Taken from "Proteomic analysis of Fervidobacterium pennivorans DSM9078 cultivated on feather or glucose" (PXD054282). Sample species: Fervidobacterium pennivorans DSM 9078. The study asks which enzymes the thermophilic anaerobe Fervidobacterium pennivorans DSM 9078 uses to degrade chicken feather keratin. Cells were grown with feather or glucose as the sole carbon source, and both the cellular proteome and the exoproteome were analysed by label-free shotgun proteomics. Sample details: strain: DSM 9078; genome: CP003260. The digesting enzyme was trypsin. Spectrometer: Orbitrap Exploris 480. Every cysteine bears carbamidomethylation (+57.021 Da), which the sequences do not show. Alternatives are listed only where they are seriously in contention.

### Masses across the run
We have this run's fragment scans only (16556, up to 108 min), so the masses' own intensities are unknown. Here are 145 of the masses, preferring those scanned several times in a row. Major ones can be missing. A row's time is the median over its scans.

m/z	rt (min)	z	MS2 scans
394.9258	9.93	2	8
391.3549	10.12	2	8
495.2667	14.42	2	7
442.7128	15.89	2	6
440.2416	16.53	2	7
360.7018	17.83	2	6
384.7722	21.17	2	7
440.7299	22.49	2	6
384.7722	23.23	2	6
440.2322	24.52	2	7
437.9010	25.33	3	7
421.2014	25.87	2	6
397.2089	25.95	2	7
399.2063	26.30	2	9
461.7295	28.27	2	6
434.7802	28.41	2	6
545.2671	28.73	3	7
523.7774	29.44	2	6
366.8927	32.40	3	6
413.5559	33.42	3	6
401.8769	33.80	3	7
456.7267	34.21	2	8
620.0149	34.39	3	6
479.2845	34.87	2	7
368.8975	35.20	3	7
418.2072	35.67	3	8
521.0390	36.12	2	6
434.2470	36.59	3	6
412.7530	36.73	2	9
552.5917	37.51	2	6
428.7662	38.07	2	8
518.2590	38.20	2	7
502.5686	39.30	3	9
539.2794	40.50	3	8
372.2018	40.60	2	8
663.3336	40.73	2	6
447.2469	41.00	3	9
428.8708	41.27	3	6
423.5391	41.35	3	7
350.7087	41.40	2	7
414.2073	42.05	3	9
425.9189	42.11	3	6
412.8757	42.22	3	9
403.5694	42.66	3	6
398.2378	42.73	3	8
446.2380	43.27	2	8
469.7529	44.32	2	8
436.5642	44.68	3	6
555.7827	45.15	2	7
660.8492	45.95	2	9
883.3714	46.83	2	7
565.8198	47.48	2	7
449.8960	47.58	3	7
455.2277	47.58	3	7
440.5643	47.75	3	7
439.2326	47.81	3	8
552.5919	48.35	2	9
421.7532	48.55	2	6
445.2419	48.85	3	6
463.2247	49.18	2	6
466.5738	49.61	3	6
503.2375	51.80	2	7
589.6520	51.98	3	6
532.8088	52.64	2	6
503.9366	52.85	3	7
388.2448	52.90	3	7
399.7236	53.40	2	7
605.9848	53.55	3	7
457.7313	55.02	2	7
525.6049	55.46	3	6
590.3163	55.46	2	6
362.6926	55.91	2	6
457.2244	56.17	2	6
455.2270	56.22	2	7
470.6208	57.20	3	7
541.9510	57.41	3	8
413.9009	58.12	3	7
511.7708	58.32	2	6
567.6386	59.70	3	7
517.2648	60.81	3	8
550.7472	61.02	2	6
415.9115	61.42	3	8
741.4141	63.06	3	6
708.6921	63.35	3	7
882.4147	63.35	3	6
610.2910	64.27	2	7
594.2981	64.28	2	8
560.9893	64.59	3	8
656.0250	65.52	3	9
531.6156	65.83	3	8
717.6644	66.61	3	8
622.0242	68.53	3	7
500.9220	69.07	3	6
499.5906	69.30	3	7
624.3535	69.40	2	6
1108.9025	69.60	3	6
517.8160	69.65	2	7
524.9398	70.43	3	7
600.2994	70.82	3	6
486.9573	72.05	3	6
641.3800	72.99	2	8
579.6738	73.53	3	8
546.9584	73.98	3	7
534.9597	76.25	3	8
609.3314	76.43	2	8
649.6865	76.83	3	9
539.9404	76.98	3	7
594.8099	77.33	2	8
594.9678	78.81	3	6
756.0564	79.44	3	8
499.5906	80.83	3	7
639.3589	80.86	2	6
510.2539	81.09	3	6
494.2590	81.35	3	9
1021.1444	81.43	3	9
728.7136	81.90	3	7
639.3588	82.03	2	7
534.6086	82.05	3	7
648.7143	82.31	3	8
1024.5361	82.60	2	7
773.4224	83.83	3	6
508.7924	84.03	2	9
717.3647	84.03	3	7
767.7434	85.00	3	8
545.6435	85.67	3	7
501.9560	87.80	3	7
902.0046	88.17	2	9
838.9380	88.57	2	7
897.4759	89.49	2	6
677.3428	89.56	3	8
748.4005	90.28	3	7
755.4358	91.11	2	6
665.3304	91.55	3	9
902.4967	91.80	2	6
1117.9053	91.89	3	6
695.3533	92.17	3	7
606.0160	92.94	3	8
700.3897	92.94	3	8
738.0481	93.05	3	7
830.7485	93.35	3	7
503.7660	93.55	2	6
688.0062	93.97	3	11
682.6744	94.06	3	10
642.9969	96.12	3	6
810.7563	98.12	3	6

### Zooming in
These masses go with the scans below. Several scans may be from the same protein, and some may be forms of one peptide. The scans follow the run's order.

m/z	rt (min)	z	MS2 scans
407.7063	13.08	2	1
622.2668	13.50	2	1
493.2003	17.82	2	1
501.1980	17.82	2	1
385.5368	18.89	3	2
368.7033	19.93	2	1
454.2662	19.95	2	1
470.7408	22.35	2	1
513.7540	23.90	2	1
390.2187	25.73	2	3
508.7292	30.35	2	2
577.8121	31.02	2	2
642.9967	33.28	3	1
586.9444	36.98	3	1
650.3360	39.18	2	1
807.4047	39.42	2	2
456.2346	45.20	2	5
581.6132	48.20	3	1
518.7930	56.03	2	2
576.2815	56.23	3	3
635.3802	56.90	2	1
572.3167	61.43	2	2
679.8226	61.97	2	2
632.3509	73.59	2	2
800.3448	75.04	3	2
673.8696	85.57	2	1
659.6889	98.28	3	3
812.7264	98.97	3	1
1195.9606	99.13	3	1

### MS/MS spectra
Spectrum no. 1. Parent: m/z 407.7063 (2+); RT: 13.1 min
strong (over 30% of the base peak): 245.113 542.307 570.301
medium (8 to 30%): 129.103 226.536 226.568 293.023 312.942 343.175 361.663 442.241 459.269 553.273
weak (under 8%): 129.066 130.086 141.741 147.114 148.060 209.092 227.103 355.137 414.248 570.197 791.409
Putative peptide: RGEVQPE (fairly high)
Source protein: ABC-type sugar transport system, periplasmic component (Ferpe_0452, H9UAP9)
Matched peaks: y2 (245.113); b5 (570.301); a5 (542.307); b4 (442.241); b3 (343.175); b5-NH3 (553.273); a4 (414.248); y2-H2O (227.103); y1 (148.060)

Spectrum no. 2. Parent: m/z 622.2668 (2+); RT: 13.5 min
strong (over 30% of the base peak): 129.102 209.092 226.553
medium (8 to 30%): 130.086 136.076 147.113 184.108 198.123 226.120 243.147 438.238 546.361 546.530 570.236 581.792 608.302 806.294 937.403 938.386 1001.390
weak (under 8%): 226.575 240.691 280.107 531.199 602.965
Putative peptide: NKGEM[Oxidation]DDYQK (fairly high)
Source protein: ABC-type sugar transport system, periplasmic component (Ferpe_0452, H9UAP9)
Matched peaks: y1-H2O (129.102); y8 (1001.390); b2-NH3 (226.120); y1 (147.113); y3 (438.238); y1-NH3 (130.086); imm. Y (136.076); b7 (806.294); b2 (243.147); b5-NH3²⁺ (280.107)

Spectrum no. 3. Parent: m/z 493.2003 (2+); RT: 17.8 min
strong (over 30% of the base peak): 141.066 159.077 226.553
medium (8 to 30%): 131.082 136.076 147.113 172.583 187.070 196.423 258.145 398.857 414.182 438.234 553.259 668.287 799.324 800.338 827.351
Putative peptide: GEMDDYQK (high)
Source protein: ABC-type sugar transport system, periplasmic component (Ferpe_0452, H9UAP9)
Matched peaks: a2 (159.077); y5 (668.287); y6 (799.324); b2 (187.070); y4 (553.259); imm. Y (136.076); y1 (147.113); y3 (438.234); y2-NH3 (258.145)

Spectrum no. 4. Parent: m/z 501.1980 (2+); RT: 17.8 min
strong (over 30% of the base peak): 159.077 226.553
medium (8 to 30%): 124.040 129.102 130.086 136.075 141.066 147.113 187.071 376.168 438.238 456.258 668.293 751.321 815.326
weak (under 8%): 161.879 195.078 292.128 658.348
Against scan 3, this peptide measures about 16.00 Da heavier. The peaks in common include scan 3's b2, y1, y3 and y5. Shifted by that mass: scan 3's y6 to 815.326.
Putative peptide: GEM[Oxidation]DDYQK (high)
Source protein: ABC-type sugar transport system, periplasmic component (Ferpe_0452, H9UAP9)
Matched peaks: a2 (159.077); b2 (187.071); y1-H2O (129.102); y1 (147.113); y5 (668.293); imm. Y (136.075); y1-NH3 (130.086); y6 (815.326); y3 (438.238)

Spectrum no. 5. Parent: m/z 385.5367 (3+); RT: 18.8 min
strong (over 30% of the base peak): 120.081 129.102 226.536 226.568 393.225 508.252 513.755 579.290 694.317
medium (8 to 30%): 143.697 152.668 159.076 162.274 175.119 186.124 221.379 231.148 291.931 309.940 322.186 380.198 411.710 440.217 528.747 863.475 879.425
Putative peptide: KFGKDADAFR (high)
Source protein: ABC-type sugar transport system, periplasmic component (Ferpe_0452, H9UAP9)
Matched peaks: y6 (694.317); y3 (393.225); y4 (508.252); y5 (579.290); imm. F (120.081); y9²⁺ (513.755); y1 (175.119); internal GK (186.124); y7²⁺ (411.710); y2 (322.186); y8²⁺ (440.217); b4²⁺ (231.148)

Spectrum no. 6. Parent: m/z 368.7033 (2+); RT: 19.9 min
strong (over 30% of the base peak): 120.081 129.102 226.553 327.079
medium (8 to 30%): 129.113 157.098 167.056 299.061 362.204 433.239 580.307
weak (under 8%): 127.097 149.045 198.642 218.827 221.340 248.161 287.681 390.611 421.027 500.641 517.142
Putative peptide: GVFANTK (high)
Source protein: D-Lysine 5,6-aminomutase alpha subunit (Ferpe_0545, H9UAZ0)
Matched peaks: a2 (129.102); imm. F (120.081); y5 (580.307); y4 (433.239); y3 (362.204); b2 (157.098); y2 (248.161)

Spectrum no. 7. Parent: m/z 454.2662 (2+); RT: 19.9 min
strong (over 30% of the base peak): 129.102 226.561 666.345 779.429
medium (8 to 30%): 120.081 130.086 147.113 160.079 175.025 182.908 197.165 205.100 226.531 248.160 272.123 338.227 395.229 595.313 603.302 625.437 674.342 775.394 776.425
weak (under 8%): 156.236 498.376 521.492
Putative peptide: KIAAEFTK (high)
Source protein: ABC-type sugar transport system, periplasmic component (Ferpe_0452, H9UAP9)
Matched peaks: y1-H2O (129.102); y6 (666.345); y7 (779.429); y3 (395.229); y2 (248.160); y5 (595.313); y1 (147.113); imm. F (120.081); internal AAE (272.123); y1-NH3 (130.086)

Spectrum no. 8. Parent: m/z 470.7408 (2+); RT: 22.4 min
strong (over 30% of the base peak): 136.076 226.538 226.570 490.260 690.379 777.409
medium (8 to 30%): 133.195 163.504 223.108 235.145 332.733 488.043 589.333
Putative peptide: YSTVSVER (high)
Source protein: D-Lysine 5,6-aminomutase alpha subunit (Ferpe_0545, H9UAZ0)
Matched peaks: imm. Y (136.076); y7 (777.409); y6 (690.379); y4 (490.260); a2 (223.108); y5 (589.333)

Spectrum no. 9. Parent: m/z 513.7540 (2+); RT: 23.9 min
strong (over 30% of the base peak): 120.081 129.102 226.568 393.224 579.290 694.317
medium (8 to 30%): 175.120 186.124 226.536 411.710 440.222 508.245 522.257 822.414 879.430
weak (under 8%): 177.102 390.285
Relative to scan 5, this peptide measures about 128.09 Da lighter. Recurring here: scan 5's y1, y3, y4, y5, y6, y7²⁺ and y8²⁺.
Putative peptide: FGKDADAFR (high)
Source protein: ABC-type sugar transport system, periplasmic component (Ferpe_0452, H9UAP9)
Matched peaks: y6 (694.317); imm. F (120.081); y5 (579.290); y3 (393.224); internal GK (186.124); y8²⁺ (440.222); y8 (879.430); y7²⁺ (411.710); y4 (508.245); y1 (175.120); y7 (822.414); a2 (177.102)

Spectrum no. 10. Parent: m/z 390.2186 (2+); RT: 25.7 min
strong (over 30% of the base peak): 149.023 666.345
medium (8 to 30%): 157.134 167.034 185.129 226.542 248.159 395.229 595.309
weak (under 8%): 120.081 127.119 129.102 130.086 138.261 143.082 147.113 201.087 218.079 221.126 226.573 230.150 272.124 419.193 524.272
Compared with scan 7, this peptide measures about 128.10 Da lighter. The peaks in common include that scan's y1, y2, y3, y5 and y6.
Putative peptide: IAAEFTK (high)
Source protein: ABC-type sugar transport system, periplasmic component (Ferpe_0452, H9UAP9)
Matched peaks: y6 (666.345); y5 (595.309); a2 (157.134); y2 (248.159); y3 (395.229); b2 (185.129); internal AAE (272.124); internal AE (201.087); y2-H2O (230.150); y1 (147.113); y4 (524.272); internal AA (143.082); y1-H2O (129.102); imm. F (120.081); y1-NH3 (130.086); internal AAEF (419.193)

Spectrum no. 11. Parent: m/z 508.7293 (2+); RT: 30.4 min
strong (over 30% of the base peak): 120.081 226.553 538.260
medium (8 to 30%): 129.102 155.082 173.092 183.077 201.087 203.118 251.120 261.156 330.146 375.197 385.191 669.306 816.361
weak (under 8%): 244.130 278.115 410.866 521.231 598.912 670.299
Putative peptide: EAFMYNNK (high)
Source protein: ABC-type sugar transport system, periplasmic component (Ferpe_0452, H9UAP9)
Matched peaks: imm. F (120.081); y4 (538.260); y5 (669.306); a2 (173.092); b2 (201.087); y3 (375.197); y1-H2O (129.102); y2 (261.156); b3-H2O (330.146); y6 (816.361); b2-H2O (183.077); y4-NH3 (521.231); internal YN (278.115); y2-NH3 (244.130)

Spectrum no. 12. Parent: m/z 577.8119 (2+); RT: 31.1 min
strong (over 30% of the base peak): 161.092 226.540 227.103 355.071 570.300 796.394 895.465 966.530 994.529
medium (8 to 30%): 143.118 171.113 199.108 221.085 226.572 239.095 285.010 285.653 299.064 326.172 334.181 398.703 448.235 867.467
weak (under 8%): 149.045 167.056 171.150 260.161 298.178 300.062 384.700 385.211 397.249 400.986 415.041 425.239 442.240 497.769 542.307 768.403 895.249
Putative peptide: RGEVQPEVVAA (high)
Source protein: ABC-type sugar transport system, periplasmic component (Ferpe_0452, H9UAP9)
Matched peaks: b7 (796.394); b8 (895.465); b5 (570.300); y2 (161.092); internal PE (227.103); b9 (994.529); b7²⁺ (398.703); a8 (867.467); internal VA (171.113); internal PE-CO (199.108); b5²⁺ (285.653); b6²⁺ (334.181); b8²⁺ (448.235); internal PEV (326.172); internal VA-CO (143.118); a7 (768.403); b4 (442.240); y3 (260.161); internal PEVV (425.239); b9²⁺ (497.769); a5 (542.307)

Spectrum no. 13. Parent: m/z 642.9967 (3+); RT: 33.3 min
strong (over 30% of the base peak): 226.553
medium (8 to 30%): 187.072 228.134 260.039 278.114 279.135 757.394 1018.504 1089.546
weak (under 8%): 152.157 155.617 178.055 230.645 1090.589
Putative peptide: GEVQPEVVAAETQEKANK (fairly high)
Source protein: ABC-type sugar transport system, periplasmic component (Ferpe_0452, H9UAP9)
Matched peaks: b2 (187.072); y14²⁺ (757.394); y9 (1018.504); y10 (1089.546); y4²⁺ (230.645)

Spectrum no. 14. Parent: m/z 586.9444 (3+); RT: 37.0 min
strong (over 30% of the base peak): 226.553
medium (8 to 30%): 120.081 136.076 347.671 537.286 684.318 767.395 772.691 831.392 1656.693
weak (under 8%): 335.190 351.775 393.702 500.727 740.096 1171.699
Putative peptide: M[Oxidation]PVHVNYAFM[Oxidation]TSTTK (fairly high)
Source protein: ABC-type sugar transport system, periplasmic component (Ferpe_0452, H9UAP9)
Matched peaks: imm. Y (136.076); imm. F (120.081); b6²⁺ (347.671); y7 (831.392); y7-CH4SO (767.395); y5 (537.286); y6 (684.318)

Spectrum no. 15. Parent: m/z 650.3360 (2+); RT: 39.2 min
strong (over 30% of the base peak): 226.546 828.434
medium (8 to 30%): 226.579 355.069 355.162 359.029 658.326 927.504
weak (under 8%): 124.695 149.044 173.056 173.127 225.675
Putative peptide: DGVTVGIGGGQPSR (fairly high)
Source protein: AICAR transformylase/IMP cyclohydrolase PurH (Ferpe_1967, H9UES2)
Matched peaks: y9 (828.434); b4-H2O (355.162); y7 (658.326); y10 (927.504); b2 (173.056)

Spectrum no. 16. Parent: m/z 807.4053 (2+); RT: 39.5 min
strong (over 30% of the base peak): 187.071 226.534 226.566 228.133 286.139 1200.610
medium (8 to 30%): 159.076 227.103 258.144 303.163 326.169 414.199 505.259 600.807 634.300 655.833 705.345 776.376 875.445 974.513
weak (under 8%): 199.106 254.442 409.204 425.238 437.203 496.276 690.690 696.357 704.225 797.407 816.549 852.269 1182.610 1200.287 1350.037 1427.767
Against scan 13, this peptide measures about 313.17 Da lighter. Shared peaks include scan 13's b2. Shifted by that mass, divided by the ion's charge: scan 13's y9 to 705.345 (y6 here), y10 to 776.376 (y7 here), y14²⁺ to 600.807 (y11²⁺ here).
Putative peptide: GEVQPEVVAAETQEK (high)
Source protein: ABC-type sugar transport system, periplasmic component (Ferpe_0452, H9UAP9)
Matched peaks: y11 (1200.610); b2 (187.071); internal VQ (228.133); b3 (286.139); y7 (776.376); y8 (875.445); y6 (705.345); internal PEV (326.169); y4 (505.259); y11²⁺ (600.807); y12-H2O²⁺ (655.833); y9 (974.513); internal PE (227.103); a3 (258.144); b4 (414.199); a2 (159.076); y5 (634.300); internal PEVV (425.238); internal PEVVA (496.276); internal PE-CO (199.106)

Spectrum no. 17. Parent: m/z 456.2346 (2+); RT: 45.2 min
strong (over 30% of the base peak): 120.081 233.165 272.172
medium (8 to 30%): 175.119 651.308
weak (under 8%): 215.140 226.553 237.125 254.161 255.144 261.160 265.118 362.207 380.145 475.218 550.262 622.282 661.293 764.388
Putative peptide: FLTYDPR (high)
Source protein: ABC-type sugar transport system, periplasmic component (Ferpe_0452, H9UAP9)
Matched peaks: y2 (272.172); imm. F (120.081); a2 (233.165); y5 (651.308); y1 (175.119); b2 (261.160); y2-NH3 (255.144); y6 (764.388); internal TY-CO (237.125); internal TYD (380.145); internal TY (265.118); y2-H2O (254.161); y4 (550.262); b5-H2O (622.282); internal LT (215.140); b3 (362.207)

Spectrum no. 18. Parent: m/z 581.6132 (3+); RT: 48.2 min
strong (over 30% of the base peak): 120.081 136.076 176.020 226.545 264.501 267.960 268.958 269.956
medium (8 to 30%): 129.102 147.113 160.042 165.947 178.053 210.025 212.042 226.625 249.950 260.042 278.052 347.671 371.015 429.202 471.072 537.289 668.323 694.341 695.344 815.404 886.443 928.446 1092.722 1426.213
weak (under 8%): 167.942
Compared with scan 14, this peptide measures about 15.99 Da lighter. The peaks in common include scan 14's b6²⁺ and y5. Shifted by that mass: scan 14's y6 to 668.323, y7 to 815.404.
Putative peptide: M[Oxidation]PVHVNYAFMTSTTK (fairly high)
Source protein: ABC-type sugar transport system, periplasmic component (Ferpe_0452, H9UAP9)
Matched peaks: imm. F (120.081); imm. Y (136.076); y7 (815.404); b6²⁺ (347.671); y6 (668.323); y5 (537.289); b7²⁺ (429.202); y1-H2O (129.102); y8 (886.443); b6 (694.341); y1 (147.113); b8 (928.446)

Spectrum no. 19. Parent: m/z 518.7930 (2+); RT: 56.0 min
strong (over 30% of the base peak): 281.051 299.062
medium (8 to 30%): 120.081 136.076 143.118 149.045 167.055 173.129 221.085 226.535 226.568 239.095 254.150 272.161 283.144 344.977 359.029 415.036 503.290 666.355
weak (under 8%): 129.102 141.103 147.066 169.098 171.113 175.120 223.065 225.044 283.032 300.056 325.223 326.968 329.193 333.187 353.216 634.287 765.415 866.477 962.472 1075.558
Putative peptide: GLTVYGITGR (high)
Source protein: Theronine dehydrogenase-like Zn-dependent dehydrogenase (Ferpe_1637, H9UDV2)
Matched peaks: y6 (666.355); y5 (503.290); imm. Y (136.076); b3-H2O (254.150); a2 (143.118); b3 (272.161); y8 (866.477); b2 (171.113); y7 (765.415); b4-H2O (353.216); y3 (333.187); y1 (175.120)

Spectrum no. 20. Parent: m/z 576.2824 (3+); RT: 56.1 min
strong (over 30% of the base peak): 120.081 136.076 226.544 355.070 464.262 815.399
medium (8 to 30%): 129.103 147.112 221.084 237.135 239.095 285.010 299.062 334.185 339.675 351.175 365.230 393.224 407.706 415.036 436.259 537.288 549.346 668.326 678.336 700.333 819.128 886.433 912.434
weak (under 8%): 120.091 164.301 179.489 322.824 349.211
Relative to scan 18, this peptide measures about 15.99 Da lighter. Shared peaks include that scan's y1, y5, y6, y7 and y8. Moved by the same mass, divided by the ion's charge: that scan's b6 to 678.336, b6²⁺ to 339.675, b8 to 912.434.
Putative peptide: MPVHVNYAFMTSTTK (high)
Source protein: ABC-type sugar transport system, periplasmic component (Ferpe_0452, H9UAP9)
Matched peaks: imm. F (120.081); imm. Y (136.076); y7 (815.399); y5 (537.288); y6 (668.326); y8 (886.433); b6 (678.336); internal PVH (334.185); y1 (147.112); b8 (912.434); y1-H2O (129.103); internal HVN (351.175); b6²⁺ (339.675); y12²⁺ (700.333); y3 (349.211)

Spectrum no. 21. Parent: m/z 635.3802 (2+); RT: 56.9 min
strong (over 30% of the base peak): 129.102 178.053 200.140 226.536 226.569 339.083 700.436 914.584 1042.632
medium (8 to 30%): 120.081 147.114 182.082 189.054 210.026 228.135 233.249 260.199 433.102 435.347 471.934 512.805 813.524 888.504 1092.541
Putative peptide: NLQTIGGGVAVIK (high)
Source protein: AICAR transformylase/IMP cyclohydrolase PurH (Ferpe_1967, H9UES2)
Matched peaks: a2 (200.140); y8 (700.436); y1-H2O (129.102); y11 (1042.632); y9 (813.524); b2 (228.135); y1 (147.114); y2 (260.199)

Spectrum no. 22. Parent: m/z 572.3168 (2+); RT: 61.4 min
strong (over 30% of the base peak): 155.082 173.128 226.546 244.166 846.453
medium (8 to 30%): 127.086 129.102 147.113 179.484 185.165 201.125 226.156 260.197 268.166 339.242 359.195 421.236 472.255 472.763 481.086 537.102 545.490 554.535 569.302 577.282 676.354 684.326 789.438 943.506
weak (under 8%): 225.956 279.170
Putative peptide: SIPGLVSDDLK (high)
Source protein: ABC-type sugar transport system, periplasmic component (Ferpe_0452, H9UAP9)
Matched peaks: a2 (173.128); y8 (846.453); y9²⁺ (472.255); y9 (943.506); y2 (260.197); y6 (676.354); y1 (147.113); internal IPG (268.166); y1-H2O (129.102); y7 (789.438); y5 (577.282); b2 (201.125)

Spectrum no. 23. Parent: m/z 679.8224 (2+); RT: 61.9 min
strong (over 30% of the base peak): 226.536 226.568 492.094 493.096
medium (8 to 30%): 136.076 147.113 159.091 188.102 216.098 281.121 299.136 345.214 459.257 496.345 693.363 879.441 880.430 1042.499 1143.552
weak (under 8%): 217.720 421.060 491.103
Putative peptide: NTTYWSFNPTK (high)
Source protein: ABC-type sugar transport system, periplasmic component (Ferpe_0452, H9UAP9)
Matched peaks: y6 (693.363); y7 (879.441); y3 (345.214); b2 (216.098); b3-H2O (299.136); y8 (1042.499); imm. W (159.091); y4 (459.257); y1 (147.113); y9 (1143.552); imm. Y (136.076); a2 (188.102)

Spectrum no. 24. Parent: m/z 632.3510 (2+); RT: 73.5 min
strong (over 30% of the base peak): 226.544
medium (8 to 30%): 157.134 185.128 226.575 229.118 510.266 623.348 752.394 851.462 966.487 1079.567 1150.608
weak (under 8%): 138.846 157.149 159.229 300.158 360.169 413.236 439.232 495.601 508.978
Putative peptide: LALDVEIATYR (high)
Source protein: Keratin, type II cytoskeletal 2 epidermal (KRT2, P35908, Homo sapiens) (or a close relative), a common contaminant
Matched peaks: y6 (752.394); a2 (157.134); b2 (185.128); y8 (966.487); y9 (1079.567); y7 (851.462); y5 (623.348); y4 (510.266); y10 (1150.608); internal LD (229.118); b4 (413.236); y3 (439.232)

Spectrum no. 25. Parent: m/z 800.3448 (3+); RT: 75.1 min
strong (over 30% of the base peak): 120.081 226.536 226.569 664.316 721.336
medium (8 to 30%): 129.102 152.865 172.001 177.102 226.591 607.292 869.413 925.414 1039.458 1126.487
Putative peptide: GGGFGGGSSFGGGSGFSGGGFGGGGFGGGR (low)
Source protein: Keratin, type II cytoskeletal 2 epidermal (KRT2, P35908, Homo sapiens) (or a close relative), a common contaminant, if the peptide is right
Matched peaks: imm. F (120.081); y9 (721.336); y8 (664.316); y7 (607.292); y13 (1039.458); y14 (1126.487); y11 (925.414)

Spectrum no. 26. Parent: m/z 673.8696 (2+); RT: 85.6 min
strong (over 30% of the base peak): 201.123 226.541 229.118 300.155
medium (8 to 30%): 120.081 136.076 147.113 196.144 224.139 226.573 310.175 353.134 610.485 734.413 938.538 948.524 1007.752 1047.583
Putative peptide: DIAVDVVNFVQK (fairly high)
Source protein: D-Lysine 5,6-aminomutase alpha subunit (Ferpe_0545, H9UAZ0)
Matched peaks: a2 (201.123); b2 (229.118); b3 (300.155); imm. F (120.081); y1 (147.113); y6 (734.413); y9 (1047.583)

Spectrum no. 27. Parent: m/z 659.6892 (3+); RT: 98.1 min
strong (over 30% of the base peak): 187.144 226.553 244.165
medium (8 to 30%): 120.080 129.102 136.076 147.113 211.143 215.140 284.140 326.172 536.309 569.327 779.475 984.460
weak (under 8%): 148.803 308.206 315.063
Putative peptide: TLPWKFDFYPLPLDPK (fairly high)
Source protein: ABC-type sugar transport system, periplasmic component (Ferpe_0452, H9UAP9)
Matched peaks: a2 (187.144); y2 (244.165); y5 (569.327); internal PLD (326.172); imm. Y (136.076); y7 (779.475); internal PW (284.140); internal PLPLD (536.309); internal LP (211.143); b2 (215.140); y1-H2O (129.102); imm. F (120.080); y1 (147.113)

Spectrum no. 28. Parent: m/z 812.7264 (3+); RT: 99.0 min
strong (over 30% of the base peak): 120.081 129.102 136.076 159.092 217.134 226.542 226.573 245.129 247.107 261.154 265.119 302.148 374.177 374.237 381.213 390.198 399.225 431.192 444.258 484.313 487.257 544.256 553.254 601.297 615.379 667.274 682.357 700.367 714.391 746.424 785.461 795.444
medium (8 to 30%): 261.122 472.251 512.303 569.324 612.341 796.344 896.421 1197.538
Putative peptide: EYSGINHLWDFDNVMAAVLNK (fairly high)
Source protein: ABC-type sugar transport system, periplasmic component (Ferpe_0452, H9UAP9)
Matched peaks: y7 (746.424); a2 (265.119); imm. F (120.081); y6 (615.379); y2 (261.154); imm. Y (136.076); y3 (374.237); y1-H2O (129.102); imm. W (159.092); b10-H2O (1197.538); b8-H2O (896.421); b13²⁺ (796.344)

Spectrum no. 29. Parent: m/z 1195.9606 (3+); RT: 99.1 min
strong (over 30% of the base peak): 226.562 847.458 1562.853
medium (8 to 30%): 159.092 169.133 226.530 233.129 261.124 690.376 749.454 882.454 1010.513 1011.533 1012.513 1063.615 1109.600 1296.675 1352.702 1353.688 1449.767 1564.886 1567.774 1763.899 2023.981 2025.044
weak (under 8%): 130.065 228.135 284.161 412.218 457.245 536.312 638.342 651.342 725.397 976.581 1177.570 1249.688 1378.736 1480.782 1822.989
Putative peptide: KPLPDVVVQSWEALPYPVSQGWVYPVDEFLK (high)
Source protein: ABC-type sugar transport system, periplasmic component (Ferpe_0452, H9UAP9)
Matched peaks: y7 (847.458); b14 (1562.853); y8 (1010.513); y11 (1352.702); y9 (1109.600); y17 (2023.981); b13 (1449.767); y15 (1763.899); b10 (1063.615); y15²⁺ (882.454); internal PY-CO (233.129); imm. W (159.092); y13 (1567.774); y17²⁺ (1012.513); internal PY (261.124); b7 (749.454); b9 (976.581); internal PVSQ (412.218); internal PYPV (457.245); b11 (1249.688); b12 (1378.736); y4 (536.312); internal VQ (228.135); b13²⁺ (725.397); b16 (1822.989); internal PVS (284.161); y5 (651.342)

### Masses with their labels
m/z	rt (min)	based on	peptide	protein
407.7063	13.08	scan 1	RGEVQPE	ABC-type sugar transport system, periplasmic component (H9UAP9)
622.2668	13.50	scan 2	NKGEM[Oxidation]DDYQK	ABC-type sugar transport system, periplasmic component (H9UAP9)
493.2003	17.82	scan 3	GEMDDYQK	ABC-type sugar transport system, periplasmic component (H9UAP9)
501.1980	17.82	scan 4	GEM[Oxidation]DDYQK	ABC-type sugar transport system, periplasmic component (H9UAP9)
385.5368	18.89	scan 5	KFGKDADAFR	ABC-type sugar transport system, periplasmic component (H9UAP9)
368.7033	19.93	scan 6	GVFANTK	D-Lysine 5,6-aminomutase alpha subunit (H9UAZ0)
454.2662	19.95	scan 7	KIAAEFTK	ABC-type sugar transport system, periplasmic component (H9UAP9)
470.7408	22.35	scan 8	YSTVSVER	D-Lysine 5,6-aminomutase alpha subunit (H9UAZ0)
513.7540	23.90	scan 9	FGKDADAFR	ABC-type sugar transport system, periplasmic component (H9UAP9)
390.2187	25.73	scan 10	IAAEFTK	ABC-type sugar transport system, periplasmic component (H9UAP9)
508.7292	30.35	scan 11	EAFMYNNK	ABC-type sugar transport system, periplasmic component (H9UAP9)
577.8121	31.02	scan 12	RGEVQPEVVAA	ABC-type sugar transport system, periplasmic component (H9UAP9)
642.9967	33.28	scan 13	GEVQPEVVAAETQEKANK	ABC-type sugar transport system, periplasmic component (H9UAP9)
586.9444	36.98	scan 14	M[Oxidation]PVHVNYAFM[Oxidation]TSTTK	ABC-type sugar transport system, periplasmic component (H9UAP9)
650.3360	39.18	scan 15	DGVTVGIGGGQPSR	AICAR transformylase/IMP cyclohydrolase PurH (H9UES2)
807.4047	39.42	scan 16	GEVQPEVVAAETQEK	ABC-type sugar transport system, periplasmic component (H9UAP9)
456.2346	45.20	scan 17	FLTYDPR	ABC-type sugar transport system, periplasmic component (H9UAP9)
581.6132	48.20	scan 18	M[Oxidation]PVHVNYAFMTSTTK	ABC-type sugar transport system, periplasmic component (H9UAP9)
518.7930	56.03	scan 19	GLTVYGITGR	Theronine dehydrogenase-like Zn-dependent dehydrogenase (H9UDV2)
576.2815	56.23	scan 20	MPVHVNYAFMTSTTK	ABC-type sugar transport system, periplasmic component (H9UAP9)
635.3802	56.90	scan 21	NLQTIGGGVAVIK	AICAR transformylase/IMP cyclohydrolase PurH (H9UES2)
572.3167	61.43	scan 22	SIPGLVSDDLK	ABC-type sugar transport system, periplasmic component (H9UAP9)
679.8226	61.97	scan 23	NTTYWSFNPTK	ABC-type sugar transport system, periplasmic component (H9UAP9)
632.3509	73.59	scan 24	LALDVEIATYR	KRT2 of Homo sapiens (or a close relative), a contaminant
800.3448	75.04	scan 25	GGGFGGGSSFGGGSGFSGGGFGGGGFGGGR (uncertain)	KRT2 of Homo sapiens (or a close relative), a contaminant, if the peptide is right
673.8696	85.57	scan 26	DIAVDVVNFVQK	D-Lysine 5,6-aminomutase alpha subunit (H9UAZ0)
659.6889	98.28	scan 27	TLPWKFDFYPLPLDPK	ABC-type sugar transport system, periplasmic component (H9UAP9)
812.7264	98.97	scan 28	EYSGINHLWDFDNVMAAVLNK	ABC-type sugar transport system, periplasmic component (H9UAP9)
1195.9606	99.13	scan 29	KPLPDVVVQSWEALPYPVSQGWVYPVDEFLK	ABC-type sugar transport system, periplasmic component (H9UAP9)

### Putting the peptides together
- Scans 1, 2, 3, 4, 5, 7, 9, 10, 11, 12, 13, 14, 16, 17, 18, 20, 22, 23, 27, 28 and 29: 18 peptides of ABC-type sugar transport system, periplasmic component (Ferpe_0452, H9UAP9). These scans cover residues 38-45, 73-103, 117-124, 172-203, 225-235, 241-260, 279-294, 299-313, 324-330 and 414-432 of its 462 residues.
- Scans 6, 8 and 26: 3 peptides of D-Lysine 5,6-aminomutase alpha subunit (Ferpe_0545, H9UAZ0). These scans cover residues 24-43 and 483-489 of its 523 residues.
- Scans 15 and 21: 2 peptides of AICAR transformylase/IMP cyclohydrolase PurH (Ferpe_1967, H9UES2). These scans cover residues 65-77 and 218-231 of its 307 residues.